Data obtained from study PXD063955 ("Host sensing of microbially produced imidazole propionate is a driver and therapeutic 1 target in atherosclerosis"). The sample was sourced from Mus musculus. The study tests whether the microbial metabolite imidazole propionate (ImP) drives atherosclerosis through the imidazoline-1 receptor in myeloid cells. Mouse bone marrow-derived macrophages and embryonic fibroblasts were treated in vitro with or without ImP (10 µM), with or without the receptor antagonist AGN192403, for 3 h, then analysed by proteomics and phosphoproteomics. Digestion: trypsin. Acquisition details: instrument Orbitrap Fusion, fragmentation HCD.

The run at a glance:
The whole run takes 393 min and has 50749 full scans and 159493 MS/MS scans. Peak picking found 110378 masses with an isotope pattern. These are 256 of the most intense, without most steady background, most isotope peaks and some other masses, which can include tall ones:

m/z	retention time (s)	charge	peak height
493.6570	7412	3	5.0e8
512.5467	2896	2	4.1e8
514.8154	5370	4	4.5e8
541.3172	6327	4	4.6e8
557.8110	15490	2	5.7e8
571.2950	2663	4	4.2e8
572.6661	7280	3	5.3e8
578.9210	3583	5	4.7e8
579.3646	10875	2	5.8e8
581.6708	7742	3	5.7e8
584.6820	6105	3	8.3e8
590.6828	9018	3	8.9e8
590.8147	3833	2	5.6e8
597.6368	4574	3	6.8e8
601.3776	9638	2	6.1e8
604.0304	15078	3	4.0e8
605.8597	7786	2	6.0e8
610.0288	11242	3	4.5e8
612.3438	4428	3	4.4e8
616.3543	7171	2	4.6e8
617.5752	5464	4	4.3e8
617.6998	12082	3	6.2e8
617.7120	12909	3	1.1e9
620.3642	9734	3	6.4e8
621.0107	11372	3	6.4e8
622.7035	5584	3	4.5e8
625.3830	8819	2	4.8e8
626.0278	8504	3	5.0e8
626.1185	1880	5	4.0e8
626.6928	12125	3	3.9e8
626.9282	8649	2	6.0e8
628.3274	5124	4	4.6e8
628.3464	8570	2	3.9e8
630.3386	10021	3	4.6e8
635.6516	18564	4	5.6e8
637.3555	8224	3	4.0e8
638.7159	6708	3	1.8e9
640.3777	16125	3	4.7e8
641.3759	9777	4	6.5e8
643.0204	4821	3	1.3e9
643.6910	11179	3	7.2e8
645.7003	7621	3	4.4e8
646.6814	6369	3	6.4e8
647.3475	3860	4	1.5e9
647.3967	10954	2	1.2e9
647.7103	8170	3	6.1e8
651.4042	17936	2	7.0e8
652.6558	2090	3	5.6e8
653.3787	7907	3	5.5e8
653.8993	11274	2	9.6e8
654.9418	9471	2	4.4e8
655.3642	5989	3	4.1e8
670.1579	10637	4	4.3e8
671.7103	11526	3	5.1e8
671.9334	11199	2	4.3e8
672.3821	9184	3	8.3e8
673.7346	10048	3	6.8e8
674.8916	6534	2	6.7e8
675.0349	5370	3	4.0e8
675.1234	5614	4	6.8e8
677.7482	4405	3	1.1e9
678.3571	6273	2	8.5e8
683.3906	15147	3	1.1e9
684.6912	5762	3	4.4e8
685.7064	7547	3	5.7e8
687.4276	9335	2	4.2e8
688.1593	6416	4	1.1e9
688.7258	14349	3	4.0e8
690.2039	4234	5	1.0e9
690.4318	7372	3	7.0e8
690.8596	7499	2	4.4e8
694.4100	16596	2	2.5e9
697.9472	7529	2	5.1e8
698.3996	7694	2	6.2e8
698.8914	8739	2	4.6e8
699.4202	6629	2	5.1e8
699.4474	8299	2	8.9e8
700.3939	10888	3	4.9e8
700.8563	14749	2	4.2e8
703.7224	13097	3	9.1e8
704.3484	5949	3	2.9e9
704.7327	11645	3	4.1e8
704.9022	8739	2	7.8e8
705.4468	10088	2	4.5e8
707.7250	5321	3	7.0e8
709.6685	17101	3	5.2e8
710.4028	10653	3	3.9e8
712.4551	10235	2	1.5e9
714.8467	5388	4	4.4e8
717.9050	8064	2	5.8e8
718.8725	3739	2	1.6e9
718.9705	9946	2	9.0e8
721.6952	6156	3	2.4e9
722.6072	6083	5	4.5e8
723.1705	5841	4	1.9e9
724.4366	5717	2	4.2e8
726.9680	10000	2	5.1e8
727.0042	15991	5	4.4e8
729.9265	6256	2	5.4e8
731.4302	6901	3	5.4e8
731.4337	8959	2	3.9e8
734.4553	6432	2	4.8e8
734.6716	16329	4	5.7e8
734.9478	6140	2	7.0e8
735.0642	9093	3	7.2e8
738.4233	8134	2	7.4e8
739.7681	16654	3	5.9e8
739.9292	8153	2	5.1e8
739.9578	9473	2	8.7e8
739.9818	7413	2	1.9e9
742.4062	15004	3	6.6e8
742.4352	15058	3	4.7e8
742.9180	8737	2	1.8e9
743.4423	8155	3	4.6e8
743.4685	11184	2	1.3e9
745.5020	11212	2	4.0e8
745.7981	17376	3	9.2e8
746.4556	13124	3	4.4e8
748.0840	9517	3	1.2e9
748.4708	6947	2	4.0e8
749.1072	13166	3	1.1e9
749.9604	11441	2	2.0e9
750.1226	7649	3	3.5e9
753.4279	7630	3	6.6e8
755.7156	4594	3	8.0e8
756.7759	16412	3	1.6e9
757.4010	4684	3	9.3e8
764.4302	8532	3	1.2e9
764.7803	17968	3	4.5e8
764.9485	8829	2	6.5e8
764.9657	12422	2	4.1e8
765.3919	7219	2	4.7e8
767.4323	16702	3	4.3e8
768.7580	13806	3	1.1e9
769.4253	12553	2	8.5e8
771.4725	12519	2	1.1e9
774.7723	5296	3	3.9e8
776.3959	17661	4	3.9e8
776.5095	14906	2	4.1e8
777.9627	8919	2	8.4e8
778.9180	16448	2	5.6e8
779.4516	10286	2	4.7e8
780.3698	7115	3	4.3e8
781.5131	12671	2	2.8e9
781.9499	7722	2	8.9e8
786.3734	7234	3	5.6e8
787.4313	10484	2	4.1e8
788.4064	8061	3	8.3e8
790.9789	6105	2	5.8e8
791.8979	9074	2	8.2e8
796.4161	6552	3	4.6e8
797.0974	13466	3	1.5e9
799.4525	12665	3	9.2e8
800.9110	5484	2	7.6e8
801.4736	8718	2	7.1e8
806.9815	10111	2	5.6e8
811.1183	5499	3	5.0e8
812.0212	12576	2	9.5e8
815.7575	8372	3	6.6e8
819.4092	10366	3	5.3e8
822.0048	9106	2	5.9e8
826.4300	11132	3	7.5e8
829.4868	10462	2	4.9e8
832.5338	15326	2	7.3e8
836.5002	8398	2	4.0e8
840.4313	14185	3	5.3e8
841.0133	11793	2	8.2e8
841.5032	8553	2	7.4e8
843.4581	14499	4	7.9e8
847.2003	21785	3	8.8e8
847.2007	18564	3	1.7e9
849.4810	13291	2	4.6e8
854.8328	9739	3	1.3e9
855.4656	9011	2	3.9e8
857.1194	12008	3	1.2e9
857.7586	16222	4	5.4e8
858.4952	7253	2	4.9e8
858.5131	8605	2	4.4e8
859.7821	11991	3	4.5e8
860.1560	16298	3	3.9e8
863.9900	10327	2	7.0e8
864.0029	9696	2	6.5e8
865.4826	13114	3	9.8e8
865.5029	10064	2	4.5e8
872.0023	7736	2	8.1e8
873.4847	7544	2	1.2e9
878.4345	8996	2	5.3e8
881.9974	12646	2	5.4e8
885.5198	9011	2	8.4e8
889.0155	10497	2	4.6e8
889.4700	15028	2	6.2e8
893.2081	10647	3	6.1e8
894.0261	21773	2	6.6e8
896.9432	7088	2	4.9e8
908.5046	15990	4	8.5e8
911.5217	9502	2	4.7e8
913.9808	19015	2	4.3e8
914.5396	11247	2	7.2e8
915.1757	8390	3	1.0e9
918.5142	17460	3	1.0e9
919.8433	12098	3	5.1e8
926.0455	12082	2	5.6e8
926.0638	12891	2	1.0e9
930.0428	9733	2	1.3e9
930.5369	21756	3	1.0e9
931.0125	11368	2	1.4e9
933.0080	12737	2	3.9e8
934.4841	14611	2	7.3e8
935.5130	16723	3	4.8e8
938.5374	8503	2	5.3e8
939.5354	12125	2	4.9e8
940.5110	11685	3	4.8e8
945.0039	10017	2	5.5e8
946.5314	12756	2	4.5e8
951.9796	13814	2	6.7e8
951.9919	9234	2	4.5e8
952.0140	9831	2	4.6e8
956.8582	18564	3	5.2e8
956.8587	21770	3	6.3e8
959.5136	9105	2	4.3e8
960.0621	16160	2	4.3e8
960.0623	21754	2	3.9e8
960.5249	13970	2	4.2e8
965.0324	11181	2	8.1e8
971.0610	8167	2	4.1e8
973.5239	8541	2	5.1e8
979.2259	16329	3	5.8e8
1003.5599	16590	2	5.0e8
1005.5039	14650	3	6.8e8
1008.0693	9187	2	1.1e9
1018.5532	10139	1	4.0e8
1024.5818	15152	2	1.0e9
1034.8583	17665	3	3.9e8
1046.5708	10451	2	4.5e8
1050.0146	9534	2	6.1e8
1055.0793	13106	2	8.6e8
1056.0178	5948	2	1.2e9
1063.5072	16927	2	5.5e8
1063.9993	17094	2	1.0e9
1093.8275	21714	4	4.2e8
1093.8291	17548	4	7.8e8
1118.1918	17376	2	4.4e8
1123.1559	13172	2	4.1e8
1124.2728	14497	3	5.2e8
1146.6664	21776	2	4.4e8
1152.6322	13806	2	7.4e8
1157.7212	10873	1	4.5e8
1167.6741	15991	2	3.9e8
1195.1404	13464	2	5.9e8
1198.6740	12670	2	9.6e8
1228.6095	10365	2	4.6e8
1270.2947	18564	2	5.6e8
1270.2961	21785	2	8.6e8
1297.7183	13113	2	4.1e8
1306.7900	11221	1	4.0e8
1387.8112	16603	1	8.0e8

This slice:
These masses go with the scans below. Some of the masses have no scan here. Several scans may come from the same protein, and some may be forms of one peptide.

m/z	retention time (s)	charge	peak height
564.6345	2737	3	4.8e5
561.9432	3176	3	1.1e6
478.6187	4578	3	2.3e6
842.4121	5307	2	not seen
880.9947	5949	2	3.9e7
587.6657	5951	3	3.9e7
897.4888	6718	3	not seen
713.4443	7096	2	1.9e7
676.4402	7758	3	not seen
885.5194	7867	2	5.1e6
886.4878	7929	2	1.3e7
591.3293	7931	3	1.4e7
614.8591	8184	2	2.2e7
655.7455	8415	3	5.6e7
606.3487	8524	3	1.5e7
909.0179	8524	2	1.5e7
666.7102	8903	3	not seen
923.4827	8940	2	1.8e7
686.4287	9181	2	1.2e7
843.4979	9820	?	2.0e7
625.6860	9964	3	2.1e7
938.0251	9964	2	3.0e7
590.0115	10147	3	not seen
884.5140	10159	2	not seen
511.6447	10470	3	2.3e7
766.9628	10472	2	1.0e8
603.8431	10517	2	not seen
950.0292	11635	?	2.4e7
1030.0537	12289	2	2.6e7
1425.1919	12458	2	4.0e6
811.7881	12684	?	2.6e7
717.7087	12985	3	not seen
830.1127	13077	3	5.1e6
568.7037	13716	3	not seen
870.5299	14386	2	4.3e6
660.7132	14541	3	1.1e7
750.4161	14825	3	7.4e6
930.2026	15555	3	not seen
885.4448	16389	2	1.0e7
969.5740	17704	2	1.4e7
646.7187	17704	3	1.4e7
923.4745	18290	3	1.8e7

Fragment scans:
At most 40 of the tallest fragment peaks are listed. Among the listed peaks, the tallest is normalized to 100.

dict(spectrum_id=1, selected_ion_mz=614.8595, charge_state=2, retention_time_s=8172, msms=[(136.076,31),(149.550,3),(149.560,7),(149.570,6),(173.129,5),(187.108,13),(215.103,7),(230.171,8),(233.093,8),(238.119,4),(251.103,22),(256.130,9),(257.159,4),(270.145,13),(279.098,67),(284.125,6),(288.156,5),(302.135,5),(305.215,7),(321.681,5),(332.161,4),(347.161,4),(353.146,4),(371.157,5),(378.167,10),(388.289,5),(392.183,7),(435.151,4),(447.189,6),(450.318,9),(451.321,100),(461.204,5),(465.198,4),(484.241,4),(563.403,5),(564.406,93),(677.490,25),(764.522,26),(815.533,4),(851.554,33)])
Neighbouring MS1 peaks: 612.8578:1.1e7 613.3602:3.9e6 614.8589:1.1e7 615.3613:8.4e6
Peptide call: YDVSVTLK[TMTpro] (confident)
From: Sodium channel regulatory subunit beta-2 (Scn2b, Q56A07)
Fragment assignments: 451.32 is y1, 564.41 is y2, 279.10 is b2, 851.55 is y5, 136.08 is immonium Y, 764.52 is y4, 251.10 is a2, 187.11 is internal VS, 270.15 is internal SVT-H2O, 378.17 is b3, 215.10 is internal DV, 305.22 is intact tag, 447.19 is b4-H2O, 284.13 is internal DVS-H2O, 302.14 is internal DVS, 288.16 is internal SVT, 465.20 is b4

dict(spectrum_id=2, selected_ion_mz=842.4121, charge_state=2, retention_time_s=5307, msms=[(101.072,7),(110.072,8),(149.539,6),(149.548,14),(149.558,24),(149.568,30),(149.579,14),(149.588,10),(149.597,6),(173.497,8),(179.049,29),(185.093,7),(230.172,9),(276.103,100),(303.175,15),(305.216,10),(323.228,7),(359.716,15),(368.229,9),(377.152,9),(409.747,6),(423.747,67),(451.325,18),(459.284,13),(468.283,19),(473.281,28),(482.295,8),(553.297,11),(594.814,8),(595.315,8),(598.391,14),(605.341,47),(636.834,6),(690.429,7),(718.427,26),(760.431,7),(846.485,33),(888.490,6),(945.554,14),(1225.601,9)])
Peptide call: [TMTpro]-YHIQVC[Carbamidomethyl]TTTPC[Carbamidomethyl] (confident)
From: NADH dehydrogenase [ubiquinone] flavoprotein 2, mitochondrial (Ndufv2, Q9D6J6)
Fragment assignments: 276.10 is y2, 605.34 is b2, 846.49 is b4, 179.05 is y1, 473.28 is b5^2, 718.43 is b3, 468.28 is b1, 945.55 is b5, 553.30 is b6^2, 305.22 is intact tag, 377.15 is y3, 595.32 is b7-H2O^2 iso1, 110.07 is immonium H, 594.81 is b7-H2O^2, 690.43 is a3, 101.07 is immonium Q

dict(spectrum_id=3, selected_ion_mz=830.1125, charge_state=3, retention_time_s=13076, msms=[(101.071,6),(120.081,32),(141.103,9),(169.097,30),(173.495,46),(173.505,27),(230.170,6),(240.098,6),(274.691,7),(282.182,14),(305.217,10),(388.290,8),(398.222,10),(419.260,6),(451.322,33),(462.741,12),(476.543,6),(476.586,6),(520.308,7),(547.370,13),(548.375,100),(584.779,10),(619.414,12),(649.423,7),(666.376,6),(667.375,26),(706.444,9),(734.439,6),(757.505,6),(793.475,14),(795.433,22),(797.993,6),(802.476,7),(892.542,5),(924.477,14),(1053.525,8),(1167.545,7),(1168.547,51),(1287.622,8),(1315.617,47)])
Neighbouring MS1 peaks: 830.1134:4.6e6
Peptide call: [TMTpro]-NTFQEEDFPALVSSAPK[TMTpro] (confident)
From: E3 ubiquitin-protein ligase ZNF598 (Znf598, Q80YR4)
Fragment assignments: 548.38 is y2, 1168.55 is b7, 1315.62 is b8, 451.32 is y1, 120.08 is immonium F, 169.10 is internal PA, 667.38 is b3, 795.43 is b4, 282.18 is internal PAL, 793.48 is y5, 924.48 is b5, 619.41 is y3, 305.22 is intact tag, 706.44 is y4, 141.10 is internal PA-CO, 1053.53 is b6, 1287.62 is a8, 520.31 is b2, 274.69 is y2^2, 101.07 is immonium Q, 419.26 is b1, 892.54 is y6

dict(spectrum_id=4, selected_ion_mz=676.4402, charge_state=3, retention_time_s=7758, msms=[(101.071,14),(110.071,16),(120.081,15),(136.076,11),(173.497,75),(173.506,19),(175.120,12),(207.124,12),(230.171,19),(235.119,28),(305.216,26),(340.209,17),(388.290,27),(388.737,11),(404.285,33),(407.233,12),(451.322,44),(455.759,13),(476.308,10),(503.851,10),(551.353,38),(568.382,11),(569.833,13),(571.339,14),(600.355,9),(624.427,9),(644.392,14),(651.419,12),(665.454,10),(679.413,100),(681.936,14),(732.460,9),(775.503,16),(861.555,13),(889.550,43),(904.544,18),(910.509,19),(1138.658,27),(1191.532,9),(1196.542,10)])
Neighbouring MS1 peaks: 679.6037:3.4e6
Peptide call: [TMTpro]-K[TMTpro]VLGLQDTIK[TMTpro] (probable)
From: Paralemmin-1 (Palm, Q9Z0P4)
Fragment assignments: 451.32 is y1, 305.22 is intact tag, 681.94 is b7^2, 101.07 is immonium Q, 665.45 is y3, 503.85 is b4^2, 732.46 is b8^2, 624.43 is b6^2

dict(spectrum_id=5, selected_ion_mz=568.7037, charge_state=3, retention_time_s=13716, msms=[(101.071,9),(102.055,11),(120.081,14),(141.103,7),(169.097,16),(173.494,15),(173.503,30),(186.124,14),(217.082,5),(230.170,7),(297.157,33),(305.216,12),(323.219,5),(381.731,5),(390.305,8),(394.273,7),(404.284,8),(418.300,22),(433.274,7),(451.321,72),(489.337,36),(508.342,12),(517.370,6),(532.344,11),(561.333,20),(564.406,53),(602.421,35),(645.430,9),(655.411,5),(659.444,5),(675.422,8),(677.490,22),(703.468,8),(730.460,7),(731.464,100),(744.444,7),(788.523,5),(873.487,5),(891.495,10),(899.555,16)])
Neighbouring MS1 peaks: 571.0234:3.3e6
Peptide call: [TMTpro]-IAIEPAQLLK[TMTpro] (confident)
From: Tensin-3 (Tns3, Q5SSZ5)
Fragment assignments: 731.46 is b4, 451.32 is y1, 564.41 is y2, 489.34 is b2, 602.42 is b3, 297.16 is internal PAQ, 418.30 is b1, 677.49 is y3, 899.56 is b6, 169.10 is internal PA, 305.22 is intact tag, 102.06 is immonium E, 101.07 is immonium Q, 703.47 is a4, 390.31 is a1, 141.10 is internal PA-CO, 788.52 is y4-NH3

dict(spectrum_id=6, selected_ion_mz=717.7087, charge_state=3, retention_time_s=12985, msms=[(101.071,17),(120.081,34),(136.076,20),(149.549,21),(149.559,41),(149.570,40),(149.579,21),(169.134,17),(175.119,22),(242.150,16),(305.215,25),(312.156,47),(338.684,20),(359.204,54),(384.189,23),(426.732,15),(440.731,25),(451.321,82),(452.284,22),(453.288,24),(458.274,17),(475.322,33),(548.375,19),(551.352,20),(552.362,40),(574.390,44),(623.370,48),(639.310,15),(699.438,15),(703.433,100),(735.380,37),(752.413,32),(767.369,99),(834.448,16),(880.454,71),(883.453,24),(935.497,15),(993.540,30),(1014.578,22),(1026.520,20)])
Peptide call: [TMTpro]-SSC[Carbamidomethyl]QIIQFMEGDK[TMTpro] (confident)
From: DDB1- and CUL4-associated factor 8 (Dcaf8, Q8N7N5)
Fragment assignments: 767.37 is b4, 451.32 is y1, 880.45 is b5, 623.37 is y3, 735.38 is y4-NH3, 120.08 is immonium F, 752.41 is y4, 993.54 is b6, 305.22 is intact tag, 883.45 is y5, 101.07 is immonium Q, 639.31 is b3

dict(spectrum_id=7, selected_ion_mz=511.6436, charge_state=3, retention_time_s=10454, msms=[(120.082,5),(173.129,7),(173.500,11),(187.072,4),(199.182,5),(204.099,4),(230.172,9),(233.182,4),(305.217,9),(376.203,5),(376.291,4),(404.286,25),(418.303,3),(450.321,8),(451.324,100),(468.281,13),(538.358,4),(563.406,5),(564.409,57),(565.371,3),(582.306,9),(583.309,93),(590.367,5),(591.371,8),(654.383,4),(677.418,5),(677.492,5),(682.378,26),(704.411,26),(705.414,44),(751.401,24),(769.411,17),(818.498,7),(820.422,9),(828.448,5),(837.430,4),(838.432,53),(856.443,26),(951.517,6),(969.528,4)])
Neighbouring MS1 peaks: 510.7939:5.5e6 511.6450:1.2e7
Relative to scan 1, the neutral mass is about 304.20 Da heavier. The peaks in common include that scan's y1 and y2. Moved by the same mass: that scan's b2 to 583.31, b3 to 682.38, b4 to 769.41.
Peptide call: [TMTpro]-YDVSVTLK[TMTpro] (confident)
From: Sodium channel regulatory subunit beta-2 (Scn2b, Q56A07)
Fragment assignments: 451.32 is y1, 583.31 is b2, 564.41 is y2, 682.38 is b3, 751.40 is b4-H2O, 769.41 is b4, 468.28 is b1, 305.22 is intact tag, 951.52 is b6-H2O, 969.53 is b6, 654.38 is a3

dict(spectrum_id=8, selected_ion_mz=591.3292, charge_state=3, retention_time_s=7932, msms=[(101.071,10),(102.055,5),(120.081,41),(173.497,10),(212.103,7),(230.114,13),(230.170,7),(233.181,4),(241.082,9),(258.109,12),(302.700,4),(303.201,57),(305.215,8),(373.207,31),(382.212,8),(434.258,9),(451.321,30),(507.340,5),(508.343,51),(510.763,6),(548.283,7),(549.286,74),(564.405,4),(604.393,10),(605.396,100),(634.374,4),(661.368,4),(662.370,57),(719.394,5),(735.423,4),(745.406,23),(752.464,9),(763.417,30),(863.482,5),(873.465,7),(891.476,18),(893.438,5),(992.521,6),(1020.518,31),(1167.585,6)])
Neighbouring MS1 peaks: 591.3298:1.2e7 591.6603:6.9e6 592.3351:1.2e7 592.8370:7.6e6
Peptide call: [TMTpro]-EDITQEFPGK[TMTpro] (confident)
From: Eukaryotic translation initiation factor 4 gamma 2 (Eif4g2, Q62448)
Fragment assignments: 605.40 is y3, 549.29 is b2, 303.20 is y3^2, 662.37 is b3, 508.34 is y2, 120.08 is immonium F, 1020.52 is b6, 763.42 is b4, 451.32 is y1, 745.41 is b4-H2O, 891.48 is b5, 230.11 is internal TQ, 258.11 is internal QE, 101.07 is immonium Q, 752.46 is y4, 434.26 is b1, 305.22 is intact tag, 212.10 is internal TQ-H2O, 873.47 is b5-H2O, 1167.59 is b7, 992.52 is a6, 863.48 is a5, 102.06 is immonium E, 634.37 is a3, 735.42 is a4

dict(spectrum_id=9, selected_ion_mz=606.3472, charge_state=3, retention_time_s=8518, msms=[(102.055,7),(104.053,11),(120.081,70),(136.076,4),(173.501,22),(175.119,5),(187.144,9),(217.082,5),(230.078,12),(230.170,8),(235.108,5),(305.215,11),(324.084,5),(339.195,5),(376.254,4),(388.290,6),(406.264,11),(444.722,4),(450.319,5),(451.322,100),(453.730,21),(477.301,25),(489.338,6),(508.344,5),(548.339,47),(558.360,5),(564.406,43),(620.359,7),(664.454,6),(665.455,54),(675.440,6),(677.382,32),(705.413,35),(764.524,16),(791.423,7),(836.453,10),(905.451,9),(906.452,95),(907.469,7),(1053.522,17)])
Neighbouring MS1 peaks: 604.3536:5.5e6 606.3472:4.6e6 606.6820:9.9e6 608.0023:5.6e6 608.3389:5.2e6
Peptide call: [TMTpro]-TAAENDFVTLK[TMTpro] (confident)
From: Keratin, type II cytoskeletal 2 epidermal (KRT2, P35908, Homo sapiens) (or a close relative), a common contaminant
Fragment assignments: 451.32 is y1, 906.45 is b6, 120.08 is immonium F, 665.46 is y3, 548.34 is b3, 564.41 is y2, 677.38 is b4, 477.30 is b2, 1053.52 is b7, 764.52 is y4, 230.08 is internal ND, 406.26 is b1, 305.22 is intact tag, 791.42 is b5, 102.06 is immonium E

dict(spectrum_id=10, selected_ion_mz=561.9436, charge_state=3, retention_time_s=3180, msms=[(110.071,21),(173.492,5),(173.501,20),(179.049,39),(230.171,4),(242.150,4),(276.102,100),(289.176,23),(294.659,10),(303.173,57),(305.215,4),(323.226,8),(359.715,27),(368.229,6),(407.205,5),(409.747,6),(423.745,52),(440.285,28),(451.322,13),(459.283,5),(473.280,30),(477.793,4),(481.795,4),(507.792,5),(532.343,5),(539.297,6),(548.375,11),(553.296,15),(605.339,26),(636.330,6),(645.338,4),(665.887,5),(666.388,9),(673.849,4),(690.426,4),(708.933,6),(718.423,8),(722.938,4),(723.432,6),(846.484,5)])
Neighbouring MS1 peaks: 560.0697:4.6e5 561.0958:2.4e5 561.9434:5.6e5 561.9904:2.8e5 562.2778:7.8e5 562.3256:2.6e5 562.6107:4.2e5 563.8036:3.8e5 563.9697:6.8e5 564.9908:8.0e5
The same neutral mass as scan 2, in a different charge state, but 35 min earlier. The peaks in common include that scan's b2, b3, b4, b5^2, b6^2, y1 and y2.
Peptide call: [TMTpro]-YHIQVC[Carbamidomethyl]TTTPC[Carbamidomethyl] (confident)
From: NADH dehydrogenase [ubiquinone] flavoprotein 2, mitochondrial (Ndufv2, Q9D6J6)
Fragment assignments: 276.10 is y2, 303.17 is b2^2, 423.75 is b4^2, 179.05 is y1, 473.28 is b5^2, 440.29 is a1, 359.72 is b3^2, 605.34 is b2, 110.07 is immonium H, 553.30 is b6^2, 718.42 is b3, 846.48 is b4, 242.15 is internal IQ, 305.22 is intact tag, 645.34 is b8-H2O^2, 690.43 is a3

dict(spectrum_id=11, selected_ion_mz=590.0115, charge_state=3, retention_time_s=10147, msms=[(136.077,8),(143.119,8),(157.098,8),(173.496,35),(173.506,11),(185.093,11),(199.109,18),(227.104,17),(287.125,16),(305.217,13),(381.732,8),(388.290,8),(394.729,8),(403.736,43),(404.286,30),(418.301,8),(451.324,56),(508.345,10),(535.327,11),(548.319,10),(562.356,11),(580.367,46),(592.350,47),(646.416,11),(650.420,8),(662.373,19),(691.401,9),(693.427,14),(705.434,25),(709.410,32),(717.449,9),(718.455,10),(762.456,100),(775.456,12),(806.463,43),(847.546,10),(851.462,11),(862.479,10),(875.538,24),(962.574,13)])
Peptide call: [TMTpro]-VMGLGLSPEEK[TMTpro] (confident)
From: Apoptosis-inducing factor 1, mitochondrial (Aifm1, Q9Z0X1)
Fragment assignments: 762.46 is b5, 451.32 is y1, 592.35 is b3, 580.37 is y2, 806.46 is y4, 403.74 is y4^2, 709.41 is y3, 404.29 is b1, 705.43 is b4, 875.54 is b6, 199.11 is internal PE-CO, 227.10 is internal PE, 305.22 is intact tag, 962.57 is b7, 535.33 is b2, 562.36 is y2-H2O, 185.09 is internal SP, 847.55 is a6, 691.40 is y3-H2O, 394.73 is y4-H2O^2, 157.10 is internal SP-CO

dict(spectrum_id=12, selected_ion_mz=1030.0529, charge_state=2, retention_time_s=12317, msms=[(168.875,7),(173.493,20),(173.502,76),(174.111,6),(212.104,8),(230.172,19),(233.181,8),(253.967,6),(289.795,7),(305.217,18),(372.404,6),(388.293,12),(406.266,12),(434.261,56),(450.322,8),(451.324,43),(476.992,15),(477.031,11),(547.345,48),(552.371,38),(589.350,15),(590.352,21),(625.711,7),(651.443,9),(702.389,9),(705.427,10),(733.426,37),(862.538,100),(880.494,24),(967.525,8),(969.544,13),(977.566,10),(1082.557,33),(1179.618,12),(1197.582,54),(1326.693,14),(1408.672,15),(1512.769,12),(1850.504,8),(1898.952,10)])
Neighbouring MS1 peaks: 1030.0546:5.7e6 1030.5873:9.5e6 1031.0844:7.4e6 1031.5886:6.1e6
Peptide call: [TMTpro]-ELWFSDDPNVTK[TMTpro] (confident)
From: Apoptosis-inducing factor 1, mitochondrial (Aifm1, Q9Z0X1)
Fragment assignments: 862.54 is y5, 434.26 is b1, 1197.58 is b7, 547.35 is b2, 451.32 is y1, 552.37 is y2, 733.43 is b3, 1082.56 is b6, 880.49 is b4, 305.22 is intact tag, 1408.67 is b9, 1326.69 is y9, 1512.77 is y10, 1179.62 is y8, 406.27 is a1, 977.57 is y6, 705.43 is a3, 651.44 is y3, 967.53 is b5, 212.10 is internal PN

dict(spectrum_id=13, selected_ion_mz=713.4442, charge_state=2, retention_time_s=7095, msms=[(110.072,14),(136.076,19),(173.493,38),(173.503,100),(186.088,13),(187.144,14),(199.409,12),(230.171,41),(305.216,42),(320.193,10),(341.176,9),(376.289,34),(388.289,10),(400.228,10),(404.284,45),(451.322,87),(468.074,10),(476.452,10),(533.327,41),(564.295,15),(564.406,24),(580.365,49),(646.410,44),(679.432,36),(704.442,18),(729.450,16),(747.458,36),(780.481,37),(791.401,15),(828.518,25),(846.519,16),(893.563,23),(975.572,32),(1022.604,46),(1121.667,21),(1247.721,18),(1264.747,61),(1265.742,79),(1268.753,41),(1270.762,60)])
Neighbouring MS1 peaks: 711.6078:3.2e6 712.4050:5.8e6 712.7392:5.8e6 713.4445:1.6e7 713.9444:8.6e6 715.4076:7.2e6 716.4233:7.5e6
Peptide call: [TMTpro]-VEITVEK[TMTpro] (probable); else [TMTpro]-VELTVEK[TMTpro] (unlikely)
From: Paralemmin-1 (Palm, Q9Z0P4) (or a close relative)
Fragment assignments, taking the likeliest candidate: 451.32 is y1, 580.37 is y2, 1022.60 is y6, 404.28 is b1, 646.41 is b3, 305.22 is intact tag, 533.33 is b2, 780.48 is y4, 747.46 is b4, 679.43 is y3, 376.29 is a1, 975.57 is b6, 828.52 is b5-H2O, 893.56 is y5, 704.44 is precursor-H2O^2, 846.52 is b5, 729.45 is b4-H2O

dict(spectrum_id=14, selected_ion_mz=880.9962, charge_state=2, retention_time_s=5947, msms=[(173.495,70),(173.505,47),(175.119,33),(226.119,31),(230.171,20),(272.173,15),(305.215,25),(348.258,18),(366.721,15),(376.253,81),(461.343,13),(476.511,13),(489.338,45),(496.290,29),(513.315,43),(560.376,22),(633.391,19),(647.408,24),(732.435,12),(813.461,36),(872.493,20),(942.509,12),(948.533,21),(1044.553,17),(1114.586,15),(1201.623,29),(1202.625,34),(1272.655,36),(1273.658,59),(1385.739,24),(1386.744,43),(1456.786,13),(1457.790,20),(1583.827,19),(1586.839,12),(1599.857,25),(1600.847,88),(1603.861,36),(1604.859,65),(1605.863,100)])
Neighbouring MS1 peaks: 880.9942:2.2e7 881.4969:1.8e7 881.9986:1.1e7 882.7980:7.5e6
Peptide call: [TMTpro]-AIASATEGGSVPQIR (confident)
From: Apoptosis-inducing factor 1, mitochondrial (Aifm1, Q9Z0X1)
Fragment assignments: 376.25 is b1, 489.34 is b2, 513.32 is y4, 1272.66 is y13, 813.46 is y8, 1202.63 is y12 iso1, 175.12 is y1, 226.12 is internal PQ, 1201.62 is y12, 496.29 is y4-NH3, 305.22 is intact tag, 1385.74 is y14, 647.41 is b4, 560.38 is b3, 948.53 is b7, 872.49 is precursor-NH3^2, 348.26 is a1, 1114.59 is y11, 461.34 is a2, 942.51 is y9

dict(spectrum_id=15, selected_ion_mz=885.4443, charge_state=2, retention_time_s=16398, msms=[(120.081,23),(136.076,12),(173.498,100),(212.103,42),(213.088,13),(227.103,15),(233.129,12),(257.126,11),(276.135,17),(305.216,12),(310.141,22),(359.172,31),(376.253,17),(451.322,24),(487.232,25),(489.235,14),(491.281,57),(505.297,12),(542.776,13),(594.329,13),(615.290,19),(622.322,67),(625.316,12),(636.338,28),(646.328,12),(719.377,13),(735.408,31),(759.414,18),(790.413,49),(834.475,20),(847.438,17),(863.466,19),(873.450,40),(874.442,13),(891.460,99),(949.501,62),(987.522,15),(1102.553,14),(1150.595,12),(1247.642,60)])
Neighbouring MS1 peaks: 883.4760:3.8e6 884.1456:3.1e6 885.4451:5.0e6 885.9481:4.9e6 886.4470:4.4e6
Peptide call: [TMTpro]-ADMPATPNFQQVF (confident)
From: Tensin-3 (Tns3, Q5SSZ5)
Fragment assignments: 891.46 is b6, 622.32 is b3, 491.28 is b2, 790.41 is b5, 873.45 is b6-H2O, 359.17 is internal PNF, 487.23 is internal PNFQ, 120.08 is immonium F, 615.29 is internal PNFQQ, 863.47 is a6, 376.25 is b1, 1102.55 is b8, 719.38 is b4, 594.33 is a3, 305.22 is intact tag

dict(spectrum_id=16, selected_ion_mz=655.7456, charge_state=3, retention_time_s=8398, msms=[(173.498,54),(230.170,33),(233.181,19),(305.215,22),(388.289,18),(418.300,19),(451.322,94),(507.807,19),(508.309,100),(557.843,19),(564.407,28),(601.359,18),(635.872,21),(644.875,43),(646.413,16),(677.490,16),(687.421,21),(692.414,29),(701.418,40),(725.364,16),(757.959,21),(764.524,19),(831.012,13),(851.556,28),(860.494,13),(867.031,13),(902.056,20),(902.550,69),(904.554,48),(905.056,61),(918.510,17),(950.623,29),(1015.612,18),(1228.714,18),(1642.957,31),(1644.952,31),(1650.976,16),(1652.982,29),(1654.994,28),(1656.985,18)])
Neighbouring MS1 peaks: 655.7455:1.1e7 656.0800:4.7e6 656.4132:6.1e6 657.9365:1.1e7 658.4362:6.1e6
Relative to scan 7, the neutral mass is about 432.31 Da heavier. The peaks in common include scan 7's y1 and y2. Shifted by that mass: that scan's b2 to 1015.61 (b3 here).
Peptide call: [TMTpro]-K[TMTpro]YDVSVTLK[TMTpro] (confident)
From: Sodium channel regulatory subunit beta-2 (Scn2b, Q56A07)
Fragment assignments: 508.31 is b3^2, 451.32 is y1, 701.42 is b7^2, 692.41 is b7-H2O^2, 950.62 is y6, 564.41 is y2, 851.56 is y5, 305.22 is intact tag, 757.96 is b8^2, 764.52 is y4, 557.84 is b4^2, 1015.61 is b3, 601.36 is b5^2, 1228.71 is y8

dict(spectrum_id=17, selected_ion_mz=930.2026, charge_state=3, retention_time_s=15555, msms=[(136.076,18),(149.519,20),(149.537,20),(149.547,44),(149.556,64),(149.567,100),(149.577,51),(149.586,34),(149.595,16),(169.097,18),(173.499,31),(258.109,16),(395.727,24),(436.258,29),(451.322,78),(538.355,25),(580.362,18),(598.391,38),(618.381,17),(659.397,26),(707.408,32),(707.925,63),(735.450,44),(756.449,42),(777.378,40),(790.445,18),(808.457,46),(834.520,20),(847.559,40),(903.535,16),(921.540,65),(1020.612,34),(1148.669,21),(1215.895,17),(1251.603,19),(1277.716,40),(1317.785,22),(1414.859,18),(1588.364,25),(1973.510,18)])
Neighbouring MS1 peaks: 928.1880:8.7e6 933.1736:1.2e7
Peptide call: [TMTpro]-ALSMTLVQEPPPVSTVVHFK[TMTpro] (confident)
From: Tensin-3 (Tns3, Q5SSZ5)
Fragment assignments: 451.32 is y1, 921.54 is b6, 707.93 is y10^2, 808.46 is b5, 735.45 is y3, 756.45 is y11^2, 1277.72 is b9, 598.39 is y2, 1020.61 is b7, 707.41 is b4, 659.40 is y9^2, 1317.79 is y9, 1148.67 is b8, 834.52 is y4, 1414.86 is y10, 790.45 is b5-H2O, 258.11 is internal QE, 903.54 is b6-H2O

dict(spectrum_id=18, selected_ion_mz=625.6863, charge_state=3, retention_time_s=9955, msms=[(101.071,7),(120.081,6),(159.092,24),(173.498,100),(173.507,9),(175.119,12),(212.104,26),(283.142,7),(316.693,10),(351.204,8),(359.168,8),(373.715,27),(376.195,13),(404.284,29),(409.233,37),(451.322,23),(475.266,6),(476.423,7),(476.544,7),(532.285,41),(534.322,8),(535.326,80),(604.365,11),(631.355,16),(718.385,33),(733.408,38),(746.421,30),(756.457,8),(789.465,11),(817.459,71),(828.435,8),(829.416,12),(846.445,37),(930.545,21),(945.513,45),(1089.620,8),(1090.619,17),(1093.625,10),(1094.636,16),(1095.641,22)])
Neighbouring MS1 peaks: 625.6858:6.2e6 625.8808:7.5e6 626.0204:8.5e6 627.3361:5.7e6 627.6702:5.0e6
Peptide call: [TMTpro]-VMPNAIVQSVGVSGGR (confident)
From: Apoptosis-inducing factor 1, mitochondrial (Aifm1, Q9Z0X1)
Fragment assignments: 535.33 is b2, 817.46 is b5, 945.51 is y10, 532.29 is y6, 846.45 is y9, 718.39 is y8, 746.42 is b4, 404.28 is b1, 212.10 is internal PN, 930.55 is b6, 631.36 is y7, 376.20 is y4, 175.12 is y1, 829.42 is y9-NH3, 789.47 is a5, 359.17 is y4-NH3, 828.44 is y9-H2O, 101.07 is immonium Q, 283.14 is internal PNA, 475.27 is y5

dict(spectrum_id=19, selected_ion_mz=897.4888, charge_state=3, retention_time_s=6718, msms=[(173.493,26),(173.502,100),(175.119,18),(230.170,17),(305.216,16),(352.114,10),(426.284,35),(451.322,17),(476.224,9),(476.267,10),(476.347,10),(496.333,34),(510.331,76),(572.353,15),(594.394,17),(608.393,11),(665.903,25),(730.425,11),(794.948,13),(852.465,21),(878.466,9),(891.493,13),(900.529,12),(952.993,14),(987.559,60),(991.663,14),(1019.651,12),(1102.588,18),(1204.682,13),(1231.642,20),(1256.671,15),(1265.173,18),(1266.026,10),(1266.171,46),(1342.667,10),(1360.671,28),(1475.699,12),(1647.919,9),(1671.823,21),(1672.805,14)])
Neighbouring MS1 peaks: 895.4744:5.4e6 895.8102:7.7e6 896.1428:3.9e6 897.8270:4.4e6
Peptide call: [TMTpro]-K[TMTpro]GGPAPVDEEDSGGLTVQGLR (confident)
From: E3 ubiquitin-protein ligase ZNF598 (Znf598, Q80YR4)
Fragment assignments: 510.33 is b5^2, 987.56 is y10, 426.28 is b3^2, 1360.67 is y13, 665.90 is b8^2, 852.47 is b11^2, 1671.82 is y16, 1231.64 is y12, 175.12 is y1, 1102.59 is y11, 305.22 is intact tag, 572.35 is y5, 991.66 is a5, 952.99 is b14^2, 794.95 is b10^2, 891.49 is precursor-H2O^3, 1475.70 is y14, 900.53 is y9, 1019.65 is b5, 730.43 is b9^2, 608.39 is b7^2, 1342.67 is y13-H2O

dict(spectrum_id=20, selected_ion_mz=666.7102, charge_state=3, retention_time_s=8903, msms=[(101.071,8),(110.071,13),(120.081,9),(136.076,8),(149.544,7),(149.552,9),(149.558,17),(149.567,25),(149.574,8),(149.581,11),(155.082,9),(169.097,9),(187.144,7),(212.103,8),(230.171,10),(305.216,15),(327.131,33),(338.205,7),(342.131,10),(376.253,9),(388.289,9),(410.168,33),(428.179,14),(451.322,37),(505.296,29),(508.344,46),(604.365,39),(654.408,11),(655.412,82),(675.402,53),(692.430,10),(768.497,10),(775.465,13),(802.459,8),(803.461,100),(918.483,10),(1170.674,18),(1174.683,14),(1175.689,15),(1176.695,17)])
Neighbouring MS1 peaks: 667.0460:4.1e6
Peptide call: [TMTpro]-AQ[Deamidated]VAQPGGDTIFGK[TMTpro] (confident)
From: Adenosine 5'-monophosphoramidase HINT1 (Hint1, P70349)
Fragment assignments: 803.46 is b5, 655.41 is y3, 675.40 is b4, 508.34 is y2, 604.37 is b3, 451.32 is y1, 327.13 is internal PGGD, 505.30 is b2, 305.22 is intact tag, 428.18 is internal PGGDT, 775.47 is a5, 768.50 is y4, 155.08 is internal PG, 120.08 is immonium F, 376.25 is b1, 212.10 is internal PGG, 101.07 is immonium Q

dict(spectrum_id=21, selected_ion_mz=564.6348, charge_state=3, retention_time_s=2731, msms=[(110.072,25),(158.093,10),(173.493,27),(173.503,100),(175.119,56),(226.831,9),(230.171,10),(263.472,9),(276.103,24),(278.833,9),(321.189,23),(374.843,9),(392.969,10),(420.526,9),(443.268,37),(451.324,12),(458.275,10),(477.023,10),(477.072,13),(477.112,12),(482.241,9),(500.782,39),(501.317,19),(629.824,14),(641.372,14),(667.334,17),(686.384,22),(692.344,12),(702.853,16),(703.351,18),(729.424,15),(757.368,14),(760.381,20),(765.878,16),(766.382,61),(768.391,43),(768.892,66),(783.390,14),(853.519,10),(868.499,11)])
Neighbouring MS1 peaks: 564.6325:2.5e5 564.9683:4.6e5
Peptide call: [TMTpro]-EEEDREVAAAIR (confident)
From: E3 ubiquitin-protein ligase ZNF598 (Znf598, Q80YR4)
Fragment assignments: 175.12 is y1, 500.78 is y9^2, 443.27 is y8^2, 501.32 is y5, 703.35 is b10^2 iso1, 667.33 is b9^2, 702.85 is b10^2, 729.42 is y7, 629.82 is y11^2, 692.34 is b3, 868.50 is y8-NH3, 158.09 is y1-NH3, 482.24 is b5^2

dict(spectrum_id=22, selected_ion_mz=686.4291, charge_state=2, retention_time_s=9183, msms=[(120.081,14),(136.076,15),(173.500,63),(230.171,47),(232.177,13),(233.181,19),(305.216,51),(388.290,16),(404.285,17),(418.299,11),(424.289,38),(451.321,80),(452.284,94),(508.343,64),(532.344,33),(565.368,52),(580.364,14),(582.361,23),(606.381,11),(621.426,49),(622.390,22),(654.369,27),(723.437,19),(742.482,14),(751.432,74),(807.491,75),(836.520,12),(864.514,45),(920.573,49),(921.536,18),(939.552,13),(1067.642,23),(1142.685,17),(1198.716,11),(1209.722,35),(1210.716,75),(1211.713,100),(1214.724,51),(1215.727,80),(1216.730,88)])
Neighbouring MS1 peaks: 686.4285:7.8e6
Peptide call: [TMTpro]-FIGELGK[TMTpro] (confident)
From: Eukaryotic translation initiation factor 4 gamma 2 (Eif4g2, Q62448)
Fragment assignments: 452.28 is b1, 451.32 is y1, 807.49 is y5, 751.43 is b4, 508.34 is y2, 565.37 is b2, 305.22 is intact tag, 920.57 is y6, 621.43 is y3, 864.51 is b5, 424.29 is a1, 622.39 is b3, 723.44 is a4, 921.54 is b6, 120.08 is immonium F, 836.52 is a5

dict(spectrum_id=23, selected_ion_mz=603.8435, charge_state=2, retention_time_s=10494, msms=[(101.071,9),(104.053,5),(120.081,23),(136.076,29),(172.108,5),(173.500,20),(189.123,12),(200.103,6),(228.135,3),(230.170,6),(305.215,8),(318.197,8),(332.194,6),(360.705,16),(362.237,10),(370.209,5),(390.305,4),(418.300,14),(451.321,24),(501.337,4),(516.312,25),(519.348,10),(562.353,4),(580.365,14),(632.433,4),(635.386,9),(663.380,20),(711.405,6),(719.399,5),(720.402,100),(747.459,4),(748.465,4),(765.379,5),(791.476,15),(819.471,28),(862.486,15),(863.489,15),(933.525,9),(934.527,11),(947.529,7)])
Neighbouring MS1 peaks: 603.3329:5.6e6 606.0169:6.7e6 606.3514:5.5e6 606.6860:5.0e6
Peptide call: [TMTpro]-GPGFGVQAGL (confident)
From: NADH dehydrogenase [ubiquinone] flavoprotein 2, mitochondrial (Ndufv2, Q9D6J6)
Fragment assignments: 720.40 is b5, 819.47 is b6, 516.31 is b3, 120.08 is immonium F, 663.38 is b4, 791.48 is a6, 189.12 is y2, 362.24 is b1, 635.39 is a4, 101.07 is immonium Q, 305.22 is intact tag, 947.53 is b7, 200.10 is internal QA, 370.21 is y4-H2O, 172.11 is internal QA-CO, 228.14 is internal VQ

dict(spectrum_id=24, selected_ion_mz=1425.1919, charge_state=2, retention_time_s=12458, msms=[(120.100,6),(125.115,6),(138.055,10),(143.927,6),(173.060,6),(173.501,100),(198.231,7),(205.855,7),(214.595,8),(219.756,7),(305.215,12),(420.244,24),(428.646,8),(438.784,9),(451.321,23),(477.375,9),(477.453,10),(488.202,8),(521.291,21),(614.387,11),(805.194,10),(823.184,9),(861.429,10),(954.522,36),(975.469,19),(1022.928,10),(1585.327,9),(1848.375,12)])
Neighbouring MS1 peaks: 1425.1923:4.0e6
Peptide call: [TMTpro]-DTPENNPDTPFDFTPENYK[TMTpro] (probable)
From: NADH dehydrogenase [ubiquinone] flavoprotein 2, mitochondrial (Ndufv2, Q9D6J6)
Fragment assignments: 954.52 is y5, 420.24 is b1, 451.32 is y1, 521.29 is b2, 975.47 is b6, 305.22 is intact tag, 614.39 is y2, 861.43 is b5

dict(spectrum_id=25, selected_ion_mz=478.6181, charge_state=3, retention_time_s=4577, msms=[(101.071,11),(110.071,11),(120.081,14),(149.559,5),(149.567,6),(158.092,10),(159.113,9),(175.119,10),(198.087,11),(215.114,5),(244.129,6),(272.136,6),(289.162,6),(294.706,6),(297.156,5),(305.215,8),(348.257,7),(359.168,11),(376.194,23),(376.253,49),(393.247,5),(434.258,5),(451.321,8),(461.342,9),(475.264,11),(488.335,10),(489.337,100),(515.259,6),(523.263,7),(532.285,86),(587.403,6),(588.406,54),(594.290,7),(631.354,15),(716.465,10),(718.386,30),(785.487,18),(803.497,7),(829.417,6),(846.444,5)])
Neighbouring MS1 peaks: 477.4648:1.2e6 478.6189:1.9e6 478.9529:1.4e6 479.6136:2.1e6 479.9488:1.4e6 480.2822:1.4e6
Compared with scan 18, this peptide measures about 441.20 Da lighter. Shared peaks include that scan's y1, y4, y5, y6, y7, y8 and y9. Shifted by that mass: scan 18's b5 to 376.25 (b1 here), b6 to 489.34 (b2 here).
Peptide call: [TMTpro]-AIVQSVGVSGGR (confident)
From: Apoptosis-inducing factor 1, mitochondrial (Aifm1, Q9Z0X1)
Fragment assignments: 489.34 is b2, 532.29 is y6, 588.41 is b3, 376.25 is b1, 718.39 is y8, 376.19 is y4, 785.49 is b5-H2O, 631.35 is y7, 475.26 is y5, 359.17 is y4-NH3, 101.07 is immonium Q, 716.47 is b4, 158.09 is y1-NH3, 175.12 is y1, 461.34 is a2, 305.22 is intact tag, 803.50 is b5, 348.26 is a1, 272.14 is y3-NH3, 289.16 is y3, 829.42 is y9-NH3, 244.13 is internal SVG, 515.26 is y6-NH3, 846.44 is y9, 215.11 is y2-NH3

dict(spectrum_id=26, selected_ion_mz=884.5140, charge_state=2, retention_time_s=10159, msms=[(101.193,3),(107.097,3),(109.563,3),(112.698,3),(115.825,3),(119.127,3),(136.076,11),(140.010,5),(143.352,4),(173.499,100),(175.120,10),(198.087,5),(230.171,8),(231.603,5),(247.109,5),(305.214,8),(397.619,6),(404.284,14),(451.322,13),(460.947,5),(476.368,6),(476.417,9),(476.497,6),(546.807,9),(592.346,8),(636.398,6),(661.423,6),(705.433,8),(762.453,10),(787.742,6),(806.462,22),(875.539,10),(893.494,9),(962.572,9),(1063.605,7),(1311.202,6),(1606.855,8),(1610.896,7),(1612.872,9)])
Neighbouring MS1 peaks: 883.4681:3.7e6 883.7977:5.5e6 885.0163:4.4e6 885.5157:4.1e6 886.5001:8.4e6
Same neutral mass as scan 11, in a different charge state and at about the same time. Recurring here: scan 11's b1, b3, b4, b5, b6, b7, y1 and y4.
Peptide call: [TMTpro]-VMGLGLSPEEK[TMTpro] (confident)
From: Apoptosis-inducing factor 1, mitochondrial (Aifm1, Q9Z0X1)
Fragment assignments: 806.46 is y4, 404.28 is b1, 451.32 is y1, 875.54 is b6, 762.45 is b5, 962.57 is b7, 893.49 is y5, 592.35 is b3, 705.43 is b4, 305.21 is intact tag, 1063.61 is y7

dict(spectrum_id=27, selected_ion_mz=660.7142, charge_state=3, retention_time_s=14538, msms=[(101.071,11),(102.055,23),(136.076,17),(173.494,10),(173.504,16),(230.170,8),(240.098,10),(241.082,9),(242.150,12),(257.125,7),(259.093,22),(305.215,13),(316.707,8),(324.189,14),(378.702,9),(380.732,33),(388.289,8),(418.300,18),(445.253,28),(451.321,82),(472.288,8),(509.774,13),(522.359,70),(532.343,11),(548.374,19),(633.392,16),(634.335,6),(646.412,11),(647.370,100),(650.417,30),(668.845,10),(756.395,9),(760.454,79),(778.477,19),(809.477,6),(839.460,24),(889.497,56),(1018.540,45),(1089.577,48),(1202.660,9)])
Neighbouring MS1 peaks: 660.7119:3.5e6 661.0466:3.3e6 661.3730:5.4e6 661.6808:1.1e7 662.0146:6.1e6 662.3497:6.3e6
Peptide call: [TMTpro]-LNDLEEALQQAK[TMTpro] (confident)
From: Keratin, type II cytoskeletal 2 epidermal (KRT2, P35908, Homo sapiens) (or a close relative), a common contaminant
Fragment assignments: 647.37 is b3, 451.32 is y1, 760.45 is b4, 522.36 is y2, 889.50 is b5, 1089.58 is b7, 1018.54 is b6, 650.42 is y3, 102.06 is immonium E, 259.09 is internal EE, 778.48 is y4, 418.30 is b1, 633.39 is y3-NH3, 305.22 is intact tag, 242.15 is internal LQ, 532.34 is b2, 101.07 is immonium Q, 241.08 is internal EE-H2O, 1202.66 is b8, 257.13 is internal QQ

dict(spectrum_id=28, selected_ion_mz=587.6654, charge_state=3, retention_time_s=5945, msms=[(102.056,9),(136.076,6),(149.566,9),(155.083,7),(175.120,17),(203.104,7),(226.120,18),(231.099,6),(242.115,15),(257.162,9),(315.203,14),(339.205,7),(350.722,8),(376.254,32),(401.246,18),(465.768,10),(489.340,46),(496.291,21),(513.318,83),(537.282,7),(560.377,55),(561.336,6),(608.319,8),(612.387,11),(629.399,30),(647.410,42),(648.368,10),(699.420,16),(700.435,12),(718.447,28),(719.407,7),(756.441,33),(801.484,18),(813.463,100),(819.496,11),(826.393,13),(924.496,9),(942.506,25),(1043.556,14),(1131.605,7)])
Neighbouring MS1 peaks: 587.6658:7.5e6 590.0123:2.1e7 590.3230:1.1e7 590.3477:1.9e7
Same neutral mass as scan 14, at another charge and at about the same time. Recurring here: that scan's b1, b2, b3, b4, y1, y4, y8 and y9.
Peptide call: [TMTpro]-AIASATEGGSVPQIR (confident)
From: Apoptosis-inducing factor 1, mitochondrial (Aifm1, Q9Z0X1)
Fragment assignments: 813.46 is y8, 513.32 is y4, 560.38 is b3, 489.34 is b2, 647.41 is b4, 756.44 is y7, 376.25 is b1, 629.40 is b4-H2O, 718.45 is b5, 942.51 is y9, 496.29 is y4-NH3, 226.12 is internal PQ, 801.48 is b6-H2O, 175.12 is y1, 699.42 is y6, 1043.56 is y10, 700.44 is b5-H2O, 612.39 is y5, 819.50 is b6, 924.50 is y9-H2O, 257.16 is y4^2, 102.06 is immonium E, 339.21 is internal PQI, 1131.61 is b10-H2O, 203.10 is internal TE-CO, 231.10 is internal TE
Apparently also in the isolation window: [TMTpro]-AGAGSATLSMAYAGAR, 3+, precursor 586.98. Ions: 537.28 is y5, 561.34 is b4, 608.32 is y6, 648.37 is b5, 719.41 is b6, 826.39 is y8

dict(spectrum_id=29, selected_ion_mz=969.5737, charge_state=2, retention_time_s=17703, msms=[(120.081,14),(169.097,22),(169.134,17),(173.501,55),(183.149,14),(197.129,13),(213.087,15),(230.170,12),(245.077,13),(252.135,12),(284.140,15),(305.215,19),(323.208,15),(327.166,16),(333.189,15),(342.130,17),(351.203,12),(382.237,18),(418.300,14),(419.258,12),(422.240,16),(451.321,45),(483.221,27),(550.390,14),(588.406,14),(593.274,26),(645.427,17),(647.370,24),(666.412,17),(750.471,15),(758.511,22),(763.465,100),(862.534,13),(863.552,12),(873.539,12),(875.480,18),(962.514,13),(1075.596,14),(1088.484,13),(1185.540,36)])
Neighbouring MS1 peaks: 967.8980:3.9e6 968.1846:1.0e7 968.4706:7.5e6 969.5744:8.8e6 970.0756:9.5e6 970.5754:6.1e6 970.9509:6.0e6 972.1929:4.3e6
Peptide call: [TMTpro]-NLDLDSIIAEVK[TMTpro] (confident)
From: Keratin, type II cytoskeletal 2 epidermal (KRT2, P35908, Homo sapiens) (or a close relative), a common contaminant
Fragment assignments: 451.32 is y1, 647.37 is b3, 305.22 is intact tag, 875.48 is b5, 750.47 is y4, 550.39 is y2, 1075.60 is b7, 962.51 is b6, 863.55 is y5, 419.26 is b1

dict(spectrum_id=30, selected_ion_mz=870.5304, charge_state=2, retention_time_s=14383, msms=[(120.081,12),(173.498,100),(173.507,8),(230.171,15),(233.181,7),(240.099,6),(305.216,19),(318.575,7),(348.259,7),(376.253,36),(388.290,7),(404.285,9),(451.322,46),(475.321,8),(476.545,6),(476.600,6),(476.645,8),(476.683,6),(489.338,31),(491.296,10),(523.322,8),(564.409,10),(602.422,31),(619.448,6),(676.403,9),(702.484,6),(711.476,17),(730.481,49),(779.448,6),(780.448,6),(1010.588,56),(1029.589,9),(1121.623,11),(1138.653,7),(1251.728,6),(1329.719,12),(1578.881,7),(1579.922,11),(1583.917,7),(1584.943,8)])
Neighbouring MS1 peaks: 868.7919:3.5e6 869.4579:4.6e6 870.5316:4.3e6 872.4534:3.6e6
Peptide call: [TMTpro]-ALLQPSDFLK[TMTpro] (confident)
From: Pleckstrin homology domain-containing family G member 5 (Plekhg5, Q66T02)
Fragment assignments: 1010.59 is y6, 730.48 is b4, 451.32 is y1, 376.25 is b1, 602.42 is b3, 489.34 is b2, 305.22 is intact tag, 711.48 is y3, 120.08 is immonium F, 1121.62 is y7-NH3, 564.41 is y2, 1029.59 is b7, 348.26 is a1, 1138.65 is y7, 702.48 is a4, 1251.73 is y8

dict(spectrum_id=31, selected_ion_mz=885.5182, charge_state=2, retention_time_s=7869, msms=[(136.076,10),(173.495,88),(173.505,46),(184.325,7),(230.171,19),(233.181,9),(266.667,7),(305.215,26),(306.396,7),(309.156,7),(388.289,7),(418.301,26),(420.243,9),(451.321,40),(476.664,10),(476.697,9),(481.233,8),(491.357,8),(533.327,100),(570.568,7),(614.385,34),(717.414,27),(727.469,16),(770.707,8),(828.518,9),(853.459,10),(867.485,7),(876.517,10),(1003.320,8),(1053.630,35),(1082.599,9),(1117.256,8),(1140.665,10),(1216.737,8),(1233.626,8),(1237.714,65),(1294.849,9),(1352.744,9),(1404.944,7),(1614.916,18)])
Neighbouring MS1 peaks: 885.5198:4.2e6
Peptide call: [TMTpro]-LDPSPQTIYK[TMTpro] (confident)
From: Eukaryotic translation initiation factor 4 gamma 2 (Eif4g2, Q62448)
Fragment assignments: 533.33 is b2, 1237.71 is y8, 451.32 is y1, 1053.63 is y6, 614.39 is y2, 717.41 is b4, 418.30 is b1, 305.22 is intact tag, 727.47 is y3, 876.52 is precursor-H2O^2, 1140.67 is y7, 136.08 is immonium Y, 1352.74 is y9, 828.52 is y4

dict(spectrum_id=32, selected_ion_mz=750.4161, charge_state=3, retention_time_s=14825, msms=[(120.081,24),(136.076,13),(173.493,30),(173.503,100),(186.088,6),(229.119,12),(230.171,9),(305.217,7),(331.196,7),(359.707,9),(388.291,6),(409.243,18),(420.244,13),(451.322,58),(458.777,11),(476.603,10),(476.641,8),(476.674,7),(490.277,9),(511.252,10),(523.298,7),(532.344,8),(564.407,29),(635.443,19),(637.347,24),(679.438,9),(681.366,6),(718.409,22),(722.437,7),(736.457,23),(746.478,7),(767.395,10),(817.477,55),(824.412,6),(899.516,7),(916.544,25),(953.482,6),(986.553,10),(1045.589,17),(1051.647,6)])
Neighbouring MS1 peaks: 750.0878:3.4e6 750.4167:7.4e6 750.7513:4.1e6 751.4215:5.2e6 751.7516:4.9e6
Peptide call: [TMTpro]-LNEGVVEFASYGDLK[TMTpro] (confident)
From: Serine/arginine-rich splicing factor 5 (Srsf5, O35326)
Fragment assignments: 451.32 is y1, 817.48 is b5, 564.41 is y2, 916.54 is b6, 120.08 is immonium F, 736.46 is y4, 718.41 is b4, 1045.59 is b7, 136.08 is immonium Y, 229.12 is internal VE, 986.55 is y6, 679.44 is y3, 532.34 is b2, 305.22 is intact tag, 899.52 is y5

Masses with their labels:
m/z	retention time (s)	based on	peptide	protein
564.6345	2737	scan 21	[TMTpro]-EEEDREVAAAIR	Znf598
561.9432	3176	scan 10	[TMTpro]-YHIQVC[Carbamidomethyl]TTTPC[Carbamidomethyl]	Ndufv2
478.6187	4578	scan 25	[TMTpro]-AIVQSVGVSGGR	Aifm1
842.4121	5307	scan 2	[TMTpro]-YHIQVC[Carbamidomethyl]TTTPC[Carbamidomethyl]	Ndufv2
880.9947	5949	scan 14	[TMTpro]-AIASATEGGSVPQIR	Aifm1
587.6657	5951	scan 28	[TMTpro]-AIASATEGGSVPQIR	Aifm1
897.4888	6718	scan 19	[TMTpro]-K[TMTpro]GGPAPVDEEDSGGLTVQGLR	Znf598
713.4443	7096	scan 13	[TMTpro]-VEITVEK[TMTpro]	Palm (or a close relative)
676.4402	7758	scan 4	[TMTpro]-K[TMTpro]VLGLQDTIK[TMTpro]	Palm
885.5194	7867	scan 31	[TMTpro]-LDPSPQTIYK[TMTpro]	Eif4g2
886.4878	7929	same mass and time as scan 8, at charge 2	[TMTpro]-EDITQEFPGK[TMTpro]	Eif4g2
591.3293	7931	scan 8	[TMTpro]-EDITQEFPGK[TMTpro]	Eif4g2
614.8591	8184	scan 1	YDVSVTLK[TMTpro]	Scn2b
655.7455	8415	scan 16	[TMTpro]-K[TMTpro]YDVSVTLK[TMTpro]	Scn2b
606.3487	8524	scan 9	[TMTpro]-TAAENDFVTLK[TMTpro]	KRT2 of Homo sapiens (or a close relative), a contaminant
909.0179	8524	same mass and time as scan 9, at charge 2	[TMTpro]-TAAENDFVTLK[TMTpro]	KRT2 of Homo sapiens (or a close relative), a contaminant
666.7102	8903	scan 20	[TMTpro]-AQ[Deamidated]VAQPGGDTIFGK[TMTpro]	Hint1
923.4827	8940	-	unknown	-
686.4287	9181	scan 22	[TMTpro]-FIGELGK[TMTpro]	Eif4g2
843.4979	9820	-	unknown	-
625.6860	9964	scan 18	[TMTpro]-VMPNAIVQSVGVSGGR	Aifm1
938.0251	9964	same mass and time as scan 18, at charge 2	[TMTpro]-VMPNAIVQSVGVSGGR	Aifm1
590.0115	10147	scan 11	[TMTpro]-VMGLGLSPEEK[TMTpro]	Aifm1
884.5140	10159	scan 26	[TMTpro]-VMGLGLSPEEK[TMTpro]	Aifm1
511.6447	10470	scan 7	[TMTpro]-YDVSVTLK[TMTpro]	Scn2b
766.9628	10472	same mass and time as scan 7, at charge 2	[TMTpro]-YDVSVTLK[TMTpro]	Scn2b
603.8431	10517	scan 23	[TMTpro]-GPGFGVQAGL	Ndufv2
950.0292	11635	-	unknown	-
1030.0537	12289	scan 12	[TMTpro]-ELWFSDDPNVTK[TMTpro]	Aifm1
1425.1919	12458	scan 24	[TMTpro]-DTPENNPDTPFDFTPENYK[TMTpro]	Ndufv2
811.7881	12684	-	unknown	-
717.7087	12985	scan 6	[TMTpro]-SSC[Carbamidomethyl]QIIQFMEGDK[TMTpro]	Dcaf8
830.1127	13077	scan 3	[TMTpro]-NTFQEEDFPALVSSAPK[TMTpro]	Znf598
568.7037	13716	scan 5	[TMTpro]-IAIEPAQLLK[TMTpro]	Tns3
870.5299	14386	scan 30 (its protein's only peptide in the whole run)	[TMTpro]-ALLQPSDFLK[TMTpro]	Plekhg5 (rests on one peptide)
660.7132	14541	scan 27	[TMTpro]-LNDLEEALQQAK[TMTpro]	KRT2 of Homo sapiens (or a close relative), a contaminant
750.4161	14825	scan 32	[TMTpro]-LNEGVVEFASYGDLK[TMTpro]	Srsf5
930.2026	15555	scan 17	[TMTpro]-ALSMTLVQEPPPVSTVVHFK[TMTpro]	Tns3
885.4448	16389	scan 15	[TMTpro]-ADMPATPNFQQVF	Tns3
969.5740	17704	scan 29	[TMTpro]-NLDLDSIIAEVK[TMTpro]	KRT2 of Homo sapiens (or a close relative), a contaminant
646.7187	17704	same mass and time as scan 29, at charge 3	[TMTpro]-NLDLDSIIAEVK[TMTpro]	KRT2 of Homo sapiens (or a close relative), a contaminant
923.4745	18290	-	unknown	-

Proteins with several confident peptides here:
- Scans 1, 7 and 16: 2 peptides of Sodium channel regulatory subunit beta-2 (Scn2b, Q56A07). These scans cover residues 107-115 of its 215 residues.
- Scans 2, 10, 23 and 24: 3 peptides of NADH dehydrogenase [ubiquinone] flavoprotein 2, mitochondrial (Ndufv2, Q9D6J6). These scans cover residues 42-60, 129-139 and 239-248 of its 248 residues.
- Scans 3, 19 and 21: 3 peptides of E3 ubiquitin-protein ligase ZNF598 (Znf598, Q80YR4). These scans cover residues 337-348, 474-490 and 539-559 of its 908 residues.
- Scans 4 and 13: 2 peptides of Paralemmin-1 (Palm, Q9Z0P4). These scans cover residues 171-177 and 315-324 of its 383 residues. 1 of the peptides could also come from a close relative.
- Scans 5, 15 and 17: 3 peptides of Tensin-3 (Tns3, Q5SSZ5). These scans cover residues 228-237, 905-917 and 1328-1347 of its 1440 residues.
- Scans 8, 22 and 31: 3 peptides of Eukaryotic translation initiation factor 4 gamma 2 (Eif4g2, Q62448). These scans cover residues 213-219, 742-751 and 870-879 of its 906 residues.
- Scans 9, 27 and 29: 3 peptides of Keratin, type II cytoskeletal 2 epidermal (KRT2, P35908, Homo sapiens), a common contaminant. These scans cover residues 276-286, 342-353 and 442-453 of its 639 residues.
- Scans 11, 12, 14, 18, 25, 26 and 28: 5 peptides of Apoptosis-inducing factor 1, mitochondrial (Aifm1, Q9Z0X1). These scans cover residues 98-108, 112-126, 177-188 and 362-377 of its 612 residues.